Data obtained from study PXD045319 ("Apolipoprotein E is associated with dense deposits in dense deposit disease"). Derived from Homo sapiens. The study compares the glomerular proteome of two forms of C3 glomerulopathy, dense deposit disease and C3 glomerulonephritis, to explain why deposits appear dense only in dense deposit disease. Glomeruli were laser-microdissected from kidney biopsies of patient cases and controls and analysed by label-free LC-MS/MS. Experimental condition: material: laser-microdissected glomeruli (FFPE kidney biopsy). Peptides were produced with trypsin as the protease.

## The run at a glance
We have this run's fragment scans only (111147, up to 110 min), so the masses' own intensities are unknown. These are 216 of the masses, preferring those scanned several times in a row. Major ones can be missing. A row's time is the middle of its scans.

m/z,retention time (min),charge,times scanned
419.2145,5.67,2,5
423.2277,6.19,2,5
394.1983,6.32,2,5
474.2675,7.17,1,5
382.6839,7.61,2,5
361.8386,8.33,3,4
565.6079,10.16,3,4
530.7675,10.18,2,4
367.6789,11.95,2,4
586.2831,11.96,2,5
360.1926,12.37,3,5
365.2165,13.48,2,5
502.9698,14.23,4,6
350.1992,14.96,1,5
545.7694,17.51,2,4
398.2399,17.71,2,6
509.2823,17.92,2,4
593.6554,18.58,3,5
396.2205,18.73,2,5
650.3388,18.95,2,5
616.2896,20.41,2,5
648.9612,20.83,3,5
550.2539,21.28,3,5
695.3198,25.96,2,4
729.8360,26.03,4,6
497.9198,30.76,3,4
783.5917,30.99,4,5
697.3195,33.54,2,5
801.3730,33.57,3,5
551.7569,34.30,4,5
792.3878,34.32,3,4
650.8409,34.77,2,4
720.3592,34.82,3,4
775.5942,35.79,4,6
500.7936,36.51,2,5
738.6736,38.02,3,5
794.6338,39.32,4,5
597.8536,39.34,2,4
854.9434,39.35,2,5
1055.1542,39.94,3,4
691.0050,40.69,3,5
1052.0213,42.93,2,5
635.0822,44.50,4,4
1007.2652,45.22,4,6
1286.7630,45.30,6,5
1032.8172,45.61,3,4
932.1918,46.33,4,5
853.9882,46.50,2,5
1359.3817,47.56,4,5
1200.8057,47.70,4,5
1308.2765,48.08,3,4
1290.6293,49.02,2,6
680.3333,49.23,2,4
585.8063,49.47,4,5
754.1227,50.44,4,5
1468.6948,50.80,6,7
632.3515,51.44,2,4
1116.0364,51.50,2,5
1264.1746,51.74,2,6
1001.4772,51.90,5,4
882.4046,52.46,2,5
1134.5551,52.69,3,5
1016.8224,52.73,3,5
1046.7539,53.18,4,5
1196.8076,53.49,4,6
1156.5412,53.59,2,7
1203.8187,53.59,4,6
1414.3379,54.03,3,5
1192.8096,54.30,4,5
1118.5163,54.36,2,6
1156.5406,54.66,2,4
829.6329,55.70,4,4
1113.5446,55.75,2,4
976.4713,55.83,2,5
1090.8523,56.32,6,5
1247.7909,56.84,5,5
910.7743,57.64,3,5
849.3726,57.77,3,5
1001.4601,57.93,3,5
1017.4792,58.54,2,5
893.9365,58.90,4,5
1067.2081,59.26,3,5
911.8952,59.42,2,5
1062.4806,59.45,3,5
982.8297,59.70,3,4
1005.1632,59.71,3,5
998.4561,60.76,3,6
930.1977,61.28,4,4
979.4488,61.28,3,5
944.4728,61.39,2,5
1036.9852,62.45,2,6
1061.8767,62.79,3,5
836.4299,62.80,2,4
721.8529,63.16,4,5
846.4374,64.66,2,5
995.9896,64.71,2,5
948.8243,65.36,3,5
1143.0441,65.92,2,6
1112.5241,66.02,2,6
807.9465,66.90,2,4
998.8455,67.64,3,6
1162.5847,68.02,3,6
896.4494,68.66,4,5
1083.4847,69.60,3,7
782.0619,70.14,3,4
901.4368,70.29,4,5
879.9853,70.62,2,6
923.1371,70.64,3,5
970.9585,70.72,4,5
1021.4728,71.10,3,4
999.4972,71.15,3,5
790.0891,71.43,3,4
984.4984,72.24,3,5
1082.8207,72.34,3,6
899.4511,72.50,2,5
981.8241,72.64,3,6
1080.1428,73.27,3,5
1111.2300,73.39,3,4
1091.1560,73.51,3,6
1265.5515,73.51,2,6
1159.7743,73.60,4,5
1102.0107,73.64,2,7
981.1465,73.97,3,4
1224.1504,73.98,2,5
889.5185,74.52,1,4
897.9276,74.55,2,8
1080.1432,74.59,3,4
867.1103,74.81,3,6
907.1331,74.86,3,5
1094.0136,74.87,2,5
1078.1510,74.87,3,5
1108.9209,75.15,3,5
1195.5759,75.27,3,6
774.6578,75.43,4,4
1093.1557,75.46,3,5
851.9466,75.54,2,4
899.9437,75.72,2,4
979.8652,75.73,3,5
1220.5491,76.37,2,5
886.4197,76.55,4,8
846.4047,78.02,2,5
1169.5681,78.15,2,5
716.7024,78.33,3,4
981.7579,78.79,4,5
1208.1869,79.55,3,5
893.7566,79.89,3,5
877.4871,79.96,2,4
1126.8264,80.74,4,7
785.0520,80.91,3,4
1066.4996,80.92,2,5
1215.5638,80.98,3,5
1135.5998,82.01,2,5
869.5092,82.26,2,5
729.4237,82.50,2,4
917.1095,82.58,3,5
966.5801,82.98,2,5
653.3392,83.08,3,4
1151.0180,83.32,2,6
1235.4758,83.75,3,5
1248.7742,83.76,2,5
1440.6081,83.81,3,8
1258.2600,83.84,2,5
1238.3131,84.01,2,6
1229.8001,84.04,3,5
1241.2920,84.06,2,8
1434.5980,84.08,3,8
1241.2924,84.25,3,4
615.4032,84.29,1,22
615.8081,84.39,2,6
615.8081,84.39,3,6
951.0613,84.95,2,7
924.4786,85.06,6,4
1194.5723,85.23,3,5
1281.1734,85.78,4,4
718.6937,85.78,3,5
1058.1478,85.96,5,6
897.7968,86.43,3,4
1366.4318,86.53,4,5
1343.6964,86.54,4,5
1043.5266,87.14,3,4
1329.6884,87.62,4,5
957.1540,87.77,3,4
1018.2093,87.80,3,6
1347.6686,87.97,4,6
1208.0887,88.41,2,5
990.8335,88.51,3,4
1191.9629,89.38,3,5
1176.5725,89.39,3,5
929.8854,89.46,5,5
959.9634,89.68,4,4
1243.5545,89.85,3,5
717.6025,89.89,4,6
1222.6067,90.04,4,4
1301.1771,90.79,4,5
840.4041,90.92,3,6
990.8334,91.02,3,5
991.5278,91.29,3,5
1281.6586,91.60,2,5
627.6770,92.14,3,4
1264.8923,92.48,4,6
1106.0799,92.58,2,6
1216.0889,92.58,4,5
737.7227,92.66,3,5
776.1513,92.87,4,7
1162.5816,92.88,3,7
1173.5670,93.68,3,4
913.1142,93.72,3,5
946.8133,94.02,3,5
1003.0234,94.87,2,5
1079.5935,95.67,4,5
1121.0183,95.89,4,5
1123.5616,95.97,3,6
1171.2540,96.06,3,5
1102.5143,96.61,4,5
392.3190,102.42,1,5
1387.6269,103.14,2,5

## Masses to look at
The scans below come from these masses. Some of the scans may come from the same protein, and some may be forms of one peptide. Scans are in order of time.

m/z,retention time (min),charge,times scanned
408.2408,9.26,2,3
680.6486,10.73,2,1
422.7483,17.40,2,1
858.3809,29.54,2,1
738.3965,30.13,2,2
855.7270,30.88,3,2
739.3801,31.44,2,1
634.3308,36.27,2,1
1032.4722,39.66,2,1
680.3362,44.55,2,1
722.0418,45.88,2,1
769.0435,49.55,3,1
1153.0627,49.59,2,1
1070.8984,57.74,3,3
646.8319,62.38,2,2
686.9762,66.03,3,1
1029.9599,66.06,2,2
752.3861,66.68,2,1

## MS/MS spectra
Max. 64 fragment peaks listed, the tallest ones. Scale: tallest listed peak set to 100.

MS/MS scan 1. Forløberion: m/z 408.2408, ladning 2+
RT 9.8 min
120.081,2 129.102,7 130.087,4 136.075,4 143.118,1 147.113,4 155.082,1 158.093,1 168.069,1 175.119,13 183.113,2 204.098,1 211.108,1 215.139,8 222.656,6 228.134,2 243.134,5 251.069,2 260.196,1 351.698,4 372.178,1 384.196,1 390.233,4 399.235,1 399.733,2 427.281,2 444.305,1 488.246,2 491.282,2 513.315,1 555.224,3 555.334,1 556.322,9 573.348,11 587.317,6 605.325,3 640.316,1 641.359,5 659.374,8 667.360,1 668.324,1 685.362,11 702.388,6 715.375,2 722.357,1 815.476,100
Interpretation: ELRVGNK
Confidence: tentative, 45%
Other candidates: LERVGNK (tentative, 40%)
Two adjacent residues could be the other way round.
Assignments, taking the likeliest candidate: y(1)-H2O at 129.102 | y(1)-NH3 at 130.087 | y(1) at 147.113 | a(2) at 215.139 | b(2) at 243.134 | b(3) at 399.235 | y(5)-NH3 at 556.322 | y(5) at 573.348 | precursor at 815.476

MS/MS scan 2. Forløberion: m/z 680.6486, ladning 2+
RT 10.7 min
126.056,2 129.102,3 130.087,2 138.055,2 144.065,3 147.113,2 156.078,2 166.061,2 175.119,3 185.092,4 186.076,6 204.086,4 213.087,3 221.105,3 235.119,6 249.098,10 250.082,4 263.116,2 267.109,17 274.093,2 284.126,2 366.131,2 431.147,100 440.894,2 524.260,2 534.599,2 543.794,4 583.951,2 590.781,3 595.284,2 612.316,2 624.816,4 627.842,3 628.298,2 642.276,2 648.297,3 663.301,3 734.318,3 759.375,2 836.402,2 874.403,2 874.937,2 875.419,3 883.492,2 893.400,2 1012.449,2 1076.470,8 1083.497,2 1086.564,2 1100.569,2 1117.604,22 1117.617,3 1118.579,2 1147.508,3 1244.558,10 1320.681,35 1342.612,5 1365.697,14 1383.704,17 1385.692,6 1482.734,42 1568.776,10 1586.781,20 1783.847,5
Interpretation: no reliable match

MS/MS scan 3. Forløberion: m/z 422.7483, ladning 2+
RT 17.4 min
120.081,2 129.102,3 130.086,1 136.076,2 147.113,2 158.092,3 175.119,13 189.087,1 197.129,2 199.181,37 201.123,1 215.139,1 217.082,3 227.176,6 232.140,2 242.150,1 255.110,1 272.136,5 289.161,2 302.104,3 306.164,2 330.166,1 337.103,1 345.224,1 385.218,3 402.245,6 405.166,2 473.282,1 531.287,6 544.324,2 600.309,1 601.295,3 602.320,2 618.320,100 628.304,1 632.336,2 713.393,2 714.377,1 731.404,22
Interpretation: IISEINR
Confidence: confident, 99%
Assignments: y(1)-NH3 at 158.092 | y(1) at 175.119 | int(SE-CO) at 189.087 | a(2) at 199.181 | int(IS) at 201.123 | int(SE) at 217.082 | b(2) at 227.176 | y(2)-NH3 at 272.136 | y(2) at 289.161 | int(ISE) at 330.166 | y(3)-NH3 at 385.218 | y(3) at 402.245 | y(4) at 531.287 | y(5)-H2O at 600.309 | y(5)-NH3 at 601.295 | y(5) at 618.320 | y(6)-H2O at 713.393 | y(6)-NH3 at 714.377 | y(6) at 731.404

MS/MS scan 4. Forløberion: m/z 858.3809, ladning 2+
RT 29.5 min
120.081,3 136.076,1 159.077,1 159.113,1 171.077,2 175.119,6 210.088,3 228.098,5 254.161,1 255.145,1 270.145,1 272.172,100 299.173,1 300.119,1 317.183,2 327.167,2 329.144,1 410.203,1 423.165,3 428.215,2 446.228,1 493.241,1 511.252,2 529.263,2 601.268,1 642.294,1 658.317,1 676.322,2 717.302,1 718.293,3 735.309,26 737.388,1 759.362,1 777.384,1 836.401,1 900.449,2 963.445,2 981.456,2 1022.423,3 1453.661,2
Interpretation: ASSVTTFTGEPNTC(triox)PR
Confidence: tentative, 40%
Assignments: immonium F at 120.081 | b(2) at 159.077 | y(1) at 175.119 | b(3)-H2O at 228.098 | y(2)-H2O at 254.161 | y(2)-NH3 at 255.145 | y(2) at 272.172 | b(4)-H2O at 327.167 | y(3) at 423.165 | b(5)-H2O at 428.215 | b(5) at 446.228 | b(6)-H2O at 529.263 | y(6)-H2O at 717.302 | y(6)-NH3 at 718.293 | y(6) at 735.309 | b(8)-H2O at 777.384 | b(10)-H2O at 963.445 | b(10) at 981.456 | y(9) at 1022.423

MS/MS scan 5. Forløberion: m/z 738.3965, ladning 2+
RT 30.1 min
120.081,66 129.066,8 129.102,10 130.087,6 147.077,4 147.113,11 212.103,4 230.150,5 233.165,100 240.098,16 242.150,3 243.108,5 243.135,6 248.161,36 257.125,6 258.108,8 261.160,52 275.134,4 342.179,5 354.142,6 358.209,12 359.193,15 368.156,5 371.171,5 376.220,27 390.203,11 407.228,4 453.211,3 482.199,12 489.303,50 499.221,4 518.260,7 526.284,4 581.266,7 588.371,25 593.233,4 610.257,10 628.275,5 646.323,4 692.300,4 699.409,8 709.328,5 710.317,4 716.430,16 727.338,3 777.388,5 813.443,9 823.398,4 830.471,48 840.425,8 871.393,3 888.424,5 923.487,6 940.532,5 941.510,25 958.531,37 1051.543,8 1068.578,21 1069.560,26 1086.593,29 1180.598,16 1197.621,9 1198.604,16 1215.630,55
Interpretation: FLEQQNQVLQTK
Confidence: confident, 99%
Assignments: immonium F at 120.081 | y(1)-H2O at 129.102 | y(1)-NH3 at 130.087 | y(1) at 147.113 | y(2)-H2O at 230.150 | a(2) at 233.165 | int(EQ-H2O) at 240.098 | int(LQ) at 242.150 | int(QN) at 243.108 | int(LE) at 243.135 | y(2) at 248.161 | int(QQ) at 257.125 | int(EQ) at 258.108 | b(2) at 261.160 | int(NQV) at 342.179 | y(3)-H2O at 358.209 | y(3)-NH3 at 359.193 | y(3) at 376.220 | b(3) at 390.203 | y(7)-NH3^2+ at 407.228 | y(4) at 489.303 | b(4) at 518.260 | y(5) at 588.371 | b(5) at 646.323 | y(6)-NH3 at 699.409 | y(6) at 716.430 | y(7)-NH3 at 813.443 | y(7) at 830.471 | b(7)-NH3 at 871.393 | b(7) at 888.424 | y(8)-NH3 at 941.510 | y(8) at 958.531 | y(9)-H2O at 1068.578 | y(9)-NH3 at 1069.560 | y(9) at 1086.593 | y(10)-H2O at 1197.621 | y(10)-NH3 at 1198.604 | y(10) at 1215.630

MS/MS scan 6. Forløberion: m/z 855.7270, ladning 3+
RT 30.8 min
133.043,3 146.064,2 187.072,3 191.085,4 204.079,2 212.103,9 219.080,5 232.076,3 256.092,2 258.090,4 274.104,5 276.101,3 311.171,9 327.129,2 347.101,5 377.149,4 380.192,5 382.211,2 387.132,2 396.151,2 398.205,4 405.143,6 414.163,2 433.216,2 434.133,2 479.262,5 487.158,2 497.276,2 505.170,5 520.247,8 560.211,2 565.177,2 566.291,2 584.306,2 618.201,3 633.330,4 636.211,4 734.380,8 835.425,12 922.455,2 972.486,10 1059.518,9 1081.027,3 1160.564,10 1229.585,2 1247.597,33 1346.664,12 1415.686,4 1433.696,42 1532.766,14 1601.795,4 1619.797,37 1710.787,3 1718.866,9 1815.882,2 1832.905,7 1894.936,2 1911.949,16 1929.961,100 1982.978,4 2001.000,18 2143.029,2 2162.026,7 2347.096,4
Interpretation: MSGEC(cam)APNVSVSVSTSHTTISGGGSR
Confidence: confident, 99%
Assignments: immonium C(cam) at 133.043 | int(GE) at 187.072 | a(2) at 191.085 | int(C(cam)A-CO) at 204.079 | int(PN) at 212.103 | b(2) at 219.080 | int(C(cam)A) at 232.076 | int(SGE-H2O) at 256.092 | b(3)-H2O at 258.090 | int(SGE) at 274.104 | b(3) at 276.101 | int(PNV) at 311.171 | int(GEC(cam)) at 347.101 | a(4) at 377.149 | int(APNV) at 382.211 | b(4)-H2O at 387.132 | int(PNVS) at 398.205 | b(4) at 405.143 | y(5) at 433.216 | int(SGEC(cam)) at 434.133 | y(6) at 520.247 | b(5) at 565.177 | int(PNVSVS) at 584.306 | b(6)-H2O at 618.201 | y(7) at 633.330 | b(6) at 636.211 | y(8) at 734.380 | y(9) at 835.425 | y(10) at 972.486 | y(11) at 1059.518 | y(22)^2+ at 1081.027 | y(12) at 1160.564 | y(13)-H2O at 1229.585 | y(13) at 1247.597 | y(14) at 1346.664 | y(15)-H2O at 1415.686 | y(15) at 1433.696 | y(16) at 1532.766 | y(17)-H2O at 1601.795 | y(17) at 1619.797 | y(18) at 1718.866 | y(19)-NH3 at 1815.882 | y(19) at 1832.905 | y(20)-H2O at 1911.949 | y(20) at 1929.961 | y(21)-H2O at 1982.978 | y(21) at 2001.000 | y(22)-H2O at 2143.029 | y(24) at 2347.096

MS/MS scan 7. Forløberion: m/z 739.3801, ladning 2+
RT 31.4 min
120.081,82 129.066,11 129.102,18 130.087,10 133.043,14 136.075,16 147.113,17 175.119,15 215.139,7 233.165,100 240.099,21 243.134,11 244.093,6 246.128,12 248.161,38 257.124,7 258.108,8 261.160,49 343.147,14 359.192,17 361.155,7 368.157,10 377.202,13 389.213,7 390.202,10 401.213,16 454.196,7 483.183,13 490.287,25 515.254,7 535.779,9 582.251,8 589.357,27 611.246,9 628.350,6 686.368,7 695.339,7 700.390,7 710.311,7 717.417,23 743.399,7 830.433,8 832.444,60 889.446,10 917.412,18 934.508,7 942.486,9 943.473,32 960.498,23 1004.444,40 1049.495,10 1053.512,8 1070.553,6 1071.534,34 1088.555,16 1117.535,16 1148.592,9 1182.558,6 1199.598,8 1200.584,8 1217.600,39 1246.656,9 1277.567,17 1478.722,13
Compared with scan 5, this peptide measures about 1.97 Da heavier. The peaks in common include that scan's b(2), b(3), y(1) and y(2). Moved by the same mass: that scan's y(7) to 832.444, y(8) to 960.498, y(9) to 1088.555, y(10) to 1217.600.
Interpretation: FLEQQN(deam)QVLQ(deam)TK
Confidence: fairly confident, 95%
Assignments: immonium F at 120.081 | y(1)-H2O at 129.102 | y(1)-NH3 at 130.087 | y(1) at 147.113 | int(LE-CO) at 215.139 | a(2) at 233.165 | int(EQ-H2O) at 240.099 | int(LE) at 243.134 | int(QN(deam)) at 244.093 | y(2) at 248.161 | int(QQ) at 257.124 | int(EQ) at 258.108 | b(2) at 261.160 | y(3)-H2O at 359.192 | y(3) at 377.202 | b(3) at 390.202 | y(4) at 490.287 | y(9)-H2O^2+ at 535.779 | y(5) at 589.357 | y(6)-NH3 at 700.390 | y(6) at 717.417 | y(7) at 832.444 | y(8)-H2O at 942.486 | y(8)-NH3 at 943.473 | y(8) at 960.498 | y(9)-H2O at 1070.553 | y(9)-NH3 at 1071.534 | y(9) at 1088.555 | y(10)-H2O at 1199.598 | y(10)-NH3 at 1200.584 | y(10) at 1217.600

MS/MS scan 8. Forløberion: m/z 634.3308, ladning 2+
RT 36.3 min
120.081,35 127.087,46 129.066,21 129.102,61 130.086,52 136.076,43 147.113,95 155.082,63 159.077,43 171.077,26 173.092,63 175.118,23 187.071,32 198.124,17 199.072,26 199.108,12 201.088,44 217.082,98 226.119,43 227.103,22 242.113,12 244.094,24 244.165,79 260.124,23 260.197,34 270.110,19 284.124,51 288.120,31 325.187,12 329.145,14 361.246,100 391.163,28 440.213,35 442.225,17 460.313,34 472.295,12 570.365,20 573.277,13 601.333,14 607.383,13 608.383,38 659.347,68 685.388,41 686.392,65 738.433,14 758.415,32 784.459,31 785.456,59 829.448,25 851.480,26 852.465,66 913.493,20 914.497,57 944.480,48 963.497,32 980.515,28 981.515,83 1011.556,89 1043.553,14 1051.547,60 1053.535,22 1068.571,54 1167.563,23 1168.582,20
Interpretation: AEGPEVDVNLPK
Confidence: confident, 99%
Assignments: y(1)-H2O at 129.102 | y(1)-NH3 at 130.086 | y(1) at 147.113 | a(2) at 173.092 | b(2) at 201.088 | y(2) at 244.165 | y(5) at 570.365 | y(6) at 685.388 | y(7) at 784.459 | y(8) at 913.493

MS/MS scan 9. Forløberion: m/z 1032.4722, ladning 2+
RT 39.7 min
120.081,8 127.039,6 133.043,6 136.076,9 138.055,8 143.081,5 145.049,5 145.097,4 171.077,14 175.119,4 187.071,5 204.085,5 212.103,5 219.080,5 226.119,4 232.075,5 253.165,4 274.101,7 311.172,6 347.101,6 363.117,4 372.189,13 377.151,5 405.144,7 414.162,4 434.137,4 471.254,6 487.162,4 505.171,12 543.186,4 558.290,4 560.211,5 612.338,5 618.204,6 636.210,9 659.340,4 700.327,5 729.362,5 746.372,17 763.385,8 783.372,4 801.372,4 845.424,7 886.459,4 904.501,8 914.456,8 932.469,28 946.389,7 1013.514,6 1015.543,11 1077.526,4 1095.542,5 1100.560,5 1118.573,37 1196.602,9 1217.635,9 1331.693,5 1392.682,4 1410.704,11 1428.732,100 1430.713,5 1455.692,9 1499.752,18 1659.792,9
Against scan 6, the neutral mass is about 501.23 Da lighter. Shared peaks include that scan's b(2), b(4) and b(6). Moved by the same mass: scan 6's y(10) to 471.254 (y(4) here), y(11) to 558.290 (y(5) here), y(12) to 659.340 (y(6) here), y(13) to 746.372 (y(7) here), y(14) to 845.424 (y(8) here).
Interpretation: MSGEC(cam)APNVSVSVSTSHTTI
Confidence: confident, 99%
Assignments: immonium C(cam) at 133.043 | int(GE) at 187.071 | int(PN) at 212.103 | b(2) at 219.080 | int(C(cam)A) at 232.075 | int(SGE) at 274.101 | int(PNV) at 311.172 | int(GEC(cam)) at 347.101 | a(4) at 377.151 | b(4) at 405.144 | int(SGEC(cam)) at 434.137 | y(4) at 471.254 | y(5) at 558.290 | b(6)-H2O at 618.204 | b(6) at 636.210 | y(6) at 659.340 | y(7) at 746.372 | y(8) at 845.424 | y(9)-H2O at 914.456 | y(9) at 932.469 | b(9) at 946.389 | y(10)-H2O at 1013.514 | y(11)-H2O at 1100.560 | y(11) at 1118.573 | y(12) at 1217.635 | y(13) at 1331.693 | y(14)-H2O at 1410.704 | y(14) at 1428.732 | y(15) at 1499.752 | y(16) at 1659.792

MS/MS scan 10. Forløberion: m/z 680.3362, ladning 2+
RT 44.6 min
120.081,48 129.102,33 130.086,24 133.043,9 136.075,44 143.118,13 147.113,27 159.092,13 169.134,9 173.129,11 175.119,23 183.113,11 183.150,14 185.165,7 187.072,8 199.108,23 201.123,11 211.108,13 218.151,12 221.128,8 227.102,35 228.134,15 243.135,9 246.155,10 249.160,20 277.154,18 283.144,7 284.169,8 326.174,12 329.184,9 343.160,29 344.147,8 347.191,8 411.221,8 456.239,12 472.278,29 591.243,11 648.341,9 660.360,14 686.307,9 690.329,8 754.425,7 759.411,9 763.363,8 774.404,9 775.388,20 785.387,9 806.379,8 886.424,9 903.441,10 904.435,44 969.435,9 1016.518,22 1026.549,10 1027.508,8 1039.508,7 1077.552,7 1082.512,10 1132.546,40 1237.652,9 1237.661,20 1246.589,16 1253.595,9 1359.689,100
Interpretation: LNDLEDALQ(deam)Q(deam)AK
Confidence: fairly confident, 95%
Assignments: y(1)-H2O at 129.102 | y(1)-NH3 at 130.086 | y(1) at 147.113 | y(2)-NH3 at 201.123 | b(2)-NH3 at 211.108 | y(2) at 218.151 | b(2) at 228.134 | y(3)-H2O at 329.184 | b(3) at 343.160 | y(3) at 347.191 | b(4) at 456.239 | y(6) at 660.360 | y(7) at 775.388 | y(8)-H2O at 886.424 | y(8) at 904.435 | y(10) at 1132.546 | y(11) at 1246.589

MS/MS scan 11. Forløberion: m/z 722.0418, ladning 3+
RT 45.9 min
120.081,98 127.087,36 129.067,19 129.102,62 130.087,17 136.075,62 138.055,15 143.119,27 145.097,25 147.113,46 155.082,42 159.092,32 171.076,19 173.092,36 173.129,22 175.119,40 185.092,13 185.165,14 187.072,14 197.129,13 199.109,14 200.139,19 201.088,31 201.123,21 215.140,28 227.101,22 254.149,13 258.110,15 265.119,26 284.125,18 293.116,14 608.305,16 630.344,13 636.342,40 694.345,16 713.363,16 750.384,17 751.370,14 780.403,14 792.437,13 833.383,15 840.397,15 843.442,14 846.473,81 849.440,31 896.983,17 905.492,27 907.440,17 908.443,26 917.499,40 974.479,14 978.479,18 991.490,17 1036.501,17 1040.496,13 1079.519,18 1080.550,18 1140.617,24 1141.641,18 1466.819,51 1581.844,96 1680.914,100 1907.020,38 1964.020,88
Interpretation: no reliable match

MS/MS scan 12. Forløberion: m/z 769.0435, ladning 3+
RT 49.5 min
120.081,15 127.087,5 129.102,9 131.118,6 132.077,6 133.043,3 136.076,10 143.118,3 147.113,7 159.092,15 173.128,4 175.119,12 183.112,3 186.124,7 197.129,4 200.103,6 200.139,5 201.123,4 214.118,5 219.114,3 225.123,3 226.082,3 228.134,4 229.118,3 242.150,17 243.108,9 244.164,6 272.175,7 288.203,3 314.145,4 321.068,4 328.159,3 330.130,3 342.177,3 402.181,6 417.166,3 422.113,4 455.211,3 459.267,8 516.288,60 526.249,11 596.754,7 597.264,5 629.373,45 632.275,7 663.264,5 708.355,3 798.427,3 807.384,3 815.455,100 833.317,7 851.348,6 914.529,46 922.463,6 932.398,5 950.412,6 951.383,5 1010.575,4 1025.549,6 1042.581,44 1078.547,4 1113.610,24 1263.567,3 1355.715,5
Interpretation: IQC(cam)C(cam)TSTVNQAQVWIGGNLR
Confidence: confident, 99%
Assignments: immonium C(cam) at 133.043 | immonium W at 159.092 | int(TV-CO) at 173.128 | y(1) at 175.119 | int(TV-H2O) at 183.112 | int(VN-CO) at 186.124 | int(QA) at 200.103 | int(QV-CO) at 200.139 | int(TV) at 201.123 | int(VN) at 214.118 | b(2)-NH3 at 225.123 | int(QV) at 228.134 | b(2) at 242.150 | int(NQ) at 243.108 | y(2) at 288.203 | int(NQA) at 314.145 | int(C(cam)C(cam)) at 321.068 | int(QAQ) at 328.159 | int(VNQ) at 342.177 | b(3) at 402.181 | y(4) at 459.267 | y(5) at 516.288 | y(6) at 629.373 | b(5) at 663.264 | y(7)-NH3 at 798.427 | y(7) at 815.455 | b(7)-H2O at 833.317 | b(7) at 851.348 | y(8) at 914.529 | b(8)-H2O at 932.398 | b(8) at 950.412 | y(9)-NH3 at 1025.549 | y(9) at 1042.581 | y(10) at 1113.610 | y(12) at 1355.715

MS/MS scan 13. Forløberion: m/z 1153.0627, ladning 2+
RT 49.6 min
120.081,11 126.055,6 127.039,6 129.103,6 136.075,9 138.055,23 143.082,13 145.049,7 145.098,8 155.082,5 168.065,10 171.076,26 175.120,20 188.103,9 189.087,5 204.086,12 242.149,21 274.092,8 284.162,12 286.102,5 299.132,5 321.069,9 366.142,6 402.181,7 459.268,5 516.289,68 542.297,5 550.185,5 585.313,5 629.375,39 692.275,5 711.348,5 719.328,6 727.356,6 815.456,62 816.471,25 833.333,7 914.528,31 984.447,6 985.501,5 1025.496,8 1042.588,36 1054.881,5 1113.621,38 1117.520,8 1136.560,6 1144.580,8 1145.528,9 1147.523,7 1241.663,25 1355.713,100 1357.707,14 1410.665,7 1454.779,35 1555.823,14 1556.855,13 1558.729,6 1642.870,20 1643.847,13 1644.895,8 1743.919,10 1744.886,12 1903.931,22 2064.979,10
The same neutral mass as scan 12, in a different charge state and at about the same time. The peaks in common include that scan's y(4), y(5), y(6), y(7), y(8), y(9), y(10) and y(12).
Interpretation: IQC(cam)C(cam)TSTVNQAQVWIGGNLR
Confidence: confident, 99%
Assignments: int(TS-H2O) at 171.076 | y(1) at 175.120 | int(TS) at 189.087 | b(2) at 242.149 | int(C(cam)C(cam)) at 321.069 | b(3) at 402.181 | y(4) at 459.268 | y(5) at 516.289 | y(6) at 629.375 | y(7) at 815.456 | b(7)-H2O at 833.333 | y(8) at 914.528 | y(9) at 1042.588 | y(10) at 1113.621 | y(11) at 1241.663 | y(12) at 1355.713 | y(13) at 1454.779 | y(14) at 1555.823 | y(15) at 1642.870 | y(16) at 1743.919 | y(17) at 1903.931

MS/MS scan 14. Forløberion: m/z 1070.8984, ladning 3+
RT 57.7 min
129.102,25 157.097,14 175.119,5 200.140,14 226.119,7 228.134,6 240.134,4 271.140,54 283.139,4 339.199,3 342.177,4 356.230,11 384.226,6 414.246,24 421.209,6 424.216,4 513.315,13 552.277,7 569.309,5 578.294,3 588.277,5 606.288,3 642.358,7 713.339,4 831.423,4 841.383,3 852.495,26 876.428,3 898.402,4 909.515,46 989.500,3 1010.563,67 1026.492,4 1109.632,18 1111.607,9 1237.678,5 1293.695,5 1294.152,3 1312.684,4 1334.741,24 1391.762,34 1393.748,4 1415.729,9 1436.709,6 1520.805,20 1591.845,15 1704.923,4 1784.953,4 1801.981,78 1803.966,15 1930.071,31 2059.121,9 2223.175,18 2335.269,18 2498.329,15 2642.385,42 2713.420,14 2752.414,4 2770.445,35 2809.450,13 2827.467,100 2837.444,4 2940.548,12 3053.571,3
Interpretation: GVNIGGAGSYIYEKPLAEGPQVTGPIEVPAAR
Confidence: confident, 99%
Assignments: a(2) at 129.102 | b(2) at 157.097 | y(1) at 175.119 | int(NI-CO) at 200.140 | int(PQ) at 226.119 | int(NI) at 228.134 | int(PAA) at 240.134 | b(3) at 271.140 | int(GPQ) at 283.139 | int(NIGG) at 342.177 | a(4) at 356.230 | b(4) at 384.226 | y(4) at 414.246 | int(YEK) at 421.209 | b(5)-NH3 at 424.216 | y(5) at 513.315 | b(7)-NH3 at 552.277 | b(7) at 569.309 | y(6) at 642.358 | y(8) at 852.495 | b(10) at 876.428 | y(9) at 909.515 | b(11) at 989.500 | y(10) at 1010.563 | y(11) at 1109.632 | y(25)-H2O^2+ at 1312.684 | y(13) at 1334.741 | y(14) at 1391.762 | y(15) at 1520.805 | y(16) at 1591.845 | y(17) at 1704.923 | y(18)-NH3 at 1784.953 | y(18) at 1801.981 | y(19) at 1930.071 | y(20) at 2059.121 | y(22) at 2335.269 | y(23) at 2498.329 | y(25) at 2642.385 | y(26) at 2713.420 | y(27)-H2O at 2752.414 | y(27) at 2770.445 | y(28)-H2O at 2809.450 | y(28) at 2827.467 | y(29) at 2940.548

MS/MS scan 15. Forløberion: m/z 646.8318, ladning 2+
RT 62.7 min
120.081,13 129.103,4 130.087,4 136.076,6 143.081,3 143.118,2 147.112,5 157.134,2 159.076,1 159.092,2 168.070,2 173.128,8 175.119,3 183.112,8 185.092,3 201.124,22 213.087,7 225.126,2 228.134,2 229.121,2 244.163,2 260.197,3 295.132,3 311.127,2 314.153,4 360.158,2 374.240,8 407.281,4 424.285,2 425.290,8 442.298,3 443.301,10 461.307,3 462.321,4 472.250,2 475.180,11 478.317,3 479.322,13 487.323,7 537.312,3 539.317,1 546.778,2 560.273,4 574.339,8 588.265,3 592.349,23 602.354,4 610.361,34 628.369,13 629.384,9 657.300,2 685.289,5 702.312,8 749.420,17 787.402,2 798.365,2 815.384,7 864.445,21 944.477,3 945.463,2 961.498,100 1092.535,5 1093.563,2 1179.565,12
Interpretation: ISMPDFDLNLK
Confidence: confident, 99%
Assignments: immonium F at 120.081 | y(1)-H2O at 129.103 | y(1)-NH3 at 130.087 | y(1) at 147.112 | a(2) at 173.128 | b(2)-H2O at 183.112 | int(PD-CO) at 185.092 | b(2) at 201.124 | int(PD) at 213.087 | int(LN) at 228.134 | y(2) at 260.197 | b(3)-H2O at 314.153 | int(PDF) at 360.158 | y(3) at 374.240 | y(8)-H2O^2+ at 472.250 | int(PDFD) at 475.180 | y(4) at 487.323 | y(9)^2+ at 546.778 | int(PDFDL) at 588.265 | y(5) at 602.354 | int(PDFDLN) at 702.312 | y(6) at 749.420 | y(7) at 864.445 | y(8)-NH3 at 944.477 | y(8) at 961.498 | y(9) at 1092.535 | y(10) at 1179.565

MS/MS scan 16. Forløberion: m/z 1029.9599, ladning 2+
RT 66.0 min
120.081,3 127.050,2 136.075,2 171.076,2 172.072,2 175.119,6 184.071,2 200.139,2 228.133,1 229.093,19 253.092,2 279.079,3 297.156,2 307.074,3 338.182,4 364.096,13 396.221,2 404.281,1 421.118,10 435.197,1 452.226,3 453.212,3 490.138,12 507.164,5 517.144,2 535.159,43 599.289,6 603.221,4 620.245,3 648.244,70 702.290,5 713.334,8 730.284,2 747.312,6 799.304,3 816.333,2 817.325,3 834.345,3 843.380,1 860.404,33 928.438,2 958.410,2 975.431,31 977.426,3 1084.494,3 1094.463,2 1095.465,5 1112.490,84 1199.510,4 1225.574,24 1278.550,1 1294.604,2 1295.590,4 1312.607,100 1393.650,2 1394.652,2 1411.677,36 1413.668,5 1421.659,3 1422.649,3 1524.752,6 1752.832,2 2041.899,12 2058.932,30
Interpretation: C(pyrocam)YGGNLVSIHDFNFNYR
Confidence: leaning, 75%
Assignments: immonium F at 120.081 | immonium Y at 136.075 | int(GN) at 172.072 | y(1) at 175.119 | int(NL-CO) at 200.139 | int(NL) at 228.133 | int(GGN) at 229.093 | int(HD) at 253.092 | a(2) at 279.079 | b(2) at 307.074 | y(2) at 338.182 | b(3) at 364.096 | b(4) at 421.118 | y(3)-NH3 at 435.197 | y(3) at 452.226 | int(SIHD) at 453.212 | a(5) at 507.164 | b(5)-H2O at 517.144 | b(5) at 535.159 | y(4) at 599.289 | a(6) at 620.245 | b(6) at 648.244 | y(5) at 713.334 | b(7)-NH3 at 730.284 | b(7) at 747.312 | b(8)-H2O at 816.333 | b(8)-NH3 at 817.325 | b(8) at 834.345 | y(6)-NH3 at 843.380 | y(6) at 860.404 | y(7)-NH3 at 958.410 | y(7) at 975.431 | b(10) at 1084.494 | y(8)-NH3 at 1095.465 | y(8) at 1112.490 | b(11) at 1199.510 | y(9) at 1225.574 | y(10)-H2O at 1294.604 | y(10)-NH3 at 1295.590 | y(10) at 1312.607 | y(11)-NH3 at 1394.652 | y(11) at 1411.677 | y(12) at 1524.752 | y(15) at 1752.832

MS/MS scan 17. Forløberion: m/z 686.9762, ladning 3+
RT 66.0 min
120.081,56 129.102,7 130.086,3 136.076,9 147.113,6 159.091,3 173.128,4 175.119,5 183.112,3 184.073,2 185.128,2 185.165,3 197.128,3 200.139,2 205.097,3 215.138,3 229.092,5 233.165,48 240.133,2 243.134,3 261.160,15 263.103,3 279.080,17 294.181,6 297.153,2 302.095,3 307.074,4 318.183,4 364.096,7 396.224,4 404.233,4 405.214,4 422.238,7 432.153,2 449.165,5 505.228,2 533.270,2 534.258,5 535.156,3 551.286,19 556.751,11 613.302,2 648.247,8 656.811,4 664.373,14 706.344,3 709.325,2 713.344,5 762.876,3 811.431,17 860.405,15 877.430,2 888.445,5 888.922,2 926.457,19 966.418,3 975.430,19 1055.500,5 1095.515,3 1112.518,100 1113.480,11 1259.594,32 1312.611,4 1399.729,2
Interpretation: C(pyrocam)YGGNLVSIHDFNFNYR
Confidence: leaning, 75%
Assignments: immonium F at 120.081 | immonium Y at 136.076 | y(1) at 175.119 | int(GGN) at 229.092 | a(2) at 279.080 | b(2) at 307.074 | b(3) at 364.096 | b(5) at 535.156 | y(8)^2+ at 556.751 | y(9)^2+ at 613.302 | b(6) at 648.247 | y(10)^2+ at 656.811 | y(11)^2+ at 706.344 | y(5) at 713.344 | y(12)^2+ at 762.876 | y(6) at 860.405 | y(7) at 975.430 | y(10) at 1312.611

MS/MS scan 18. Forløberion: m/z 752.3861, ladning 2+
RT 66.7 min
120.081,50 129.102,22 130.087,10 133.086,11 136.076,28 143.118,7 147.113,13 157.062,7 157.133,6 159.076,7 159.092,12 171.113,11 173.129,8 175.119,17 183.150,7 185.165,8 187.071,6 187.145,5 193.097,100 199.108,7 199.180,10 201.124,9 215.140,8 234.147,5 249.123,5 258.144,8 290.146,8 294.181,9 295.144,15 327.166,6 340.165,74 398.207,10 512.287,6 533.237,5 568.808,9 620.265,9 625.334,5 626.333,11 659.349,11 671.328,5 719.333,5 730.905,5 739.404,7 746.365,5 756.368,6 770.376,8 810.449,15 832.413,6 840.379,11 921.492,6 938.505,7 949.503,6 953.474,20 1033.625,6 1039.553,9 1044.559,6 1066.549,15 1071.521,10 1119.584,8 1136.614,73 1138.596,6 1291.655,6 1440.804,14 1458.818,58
Interpretation: no peptide assigned

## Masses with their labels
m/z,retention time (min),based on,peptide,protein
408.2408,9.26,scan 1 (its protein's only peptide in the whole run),ELRVGNK (only a guess),"CSNK1E, if the peptide is right (rests on one peptide)"
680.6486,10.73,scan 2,not assigned,-
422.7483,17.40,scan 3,IISEINR,EMILIN1
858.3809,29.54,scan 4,ASSVTTFTGEPNTC(triox)PR (only a guess),"CRIP2, if the peptide is right"
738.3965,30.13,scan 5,FLEQQNQVLQTK,"KRT1 (or a close relative), a contaminant"
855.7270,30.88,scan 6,MSGEC(cam)APNVSVSVSTSHTTISGGGSR,"KRT1 (or a close relative), a contaminant"
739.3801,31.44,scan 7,FLEQQN(deam)QVLQ(deam)TK,"KRT1 (or a close relative), a contaminant"
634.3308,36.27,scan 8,AEGPEVDVNLPK,AHNAK
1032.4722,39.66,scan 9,MSGEC(cam)APNVSVSVSTSHTTI,"KRT1 (or a close relative), a contaminant"
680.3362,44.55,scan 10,LNDLEDALQ(deam)Q(deam)AK,"KRT1 (or a close relative), a contaminant"
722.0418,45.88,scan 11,not assigned,-
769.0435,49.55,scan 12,IQC(cam)C(cam)TSTVNQAQVWIGGNLR,PRG3
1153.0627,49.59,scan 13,IQC(cam)C(cam)TSTVNQAQVWIGGNLR,PRG3
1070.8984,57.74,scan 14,GVNIGGAGSYIYEKPLAEGPQVTGPIEVPAAR,CRIP2
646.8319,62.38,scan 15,ISMPDFDLNLK,AHNAK
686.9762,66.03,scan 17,C(pyrocam)YGGNLVSIHDFNFNYR (uncertain),"PRG3, if the peptide is right"
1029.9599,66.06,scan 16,C(pyrocam)YGGNLVSIHDFNFNYR (uncertain),"PRG3, if the peptide is right"
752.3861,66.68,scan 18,not assigned,-

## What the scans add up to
- Scans 5, 6, 7, 9 and 10: 4 peptides of Keratin, type II cytoskeletal 1 (KRT1, P04264), a common contaminant. These scans cover residues 200-211, 444-455 and 493-518 of its 644 residues. 1 of the peptides could also come from a close relative.
- Scans 8 and 15: 2 peptides of Neuroblast differentiation-associated protein AHNAK (AHNAK, Q09666). These scans cover residues 764-775 and 3671-3681 of its 5890 residues.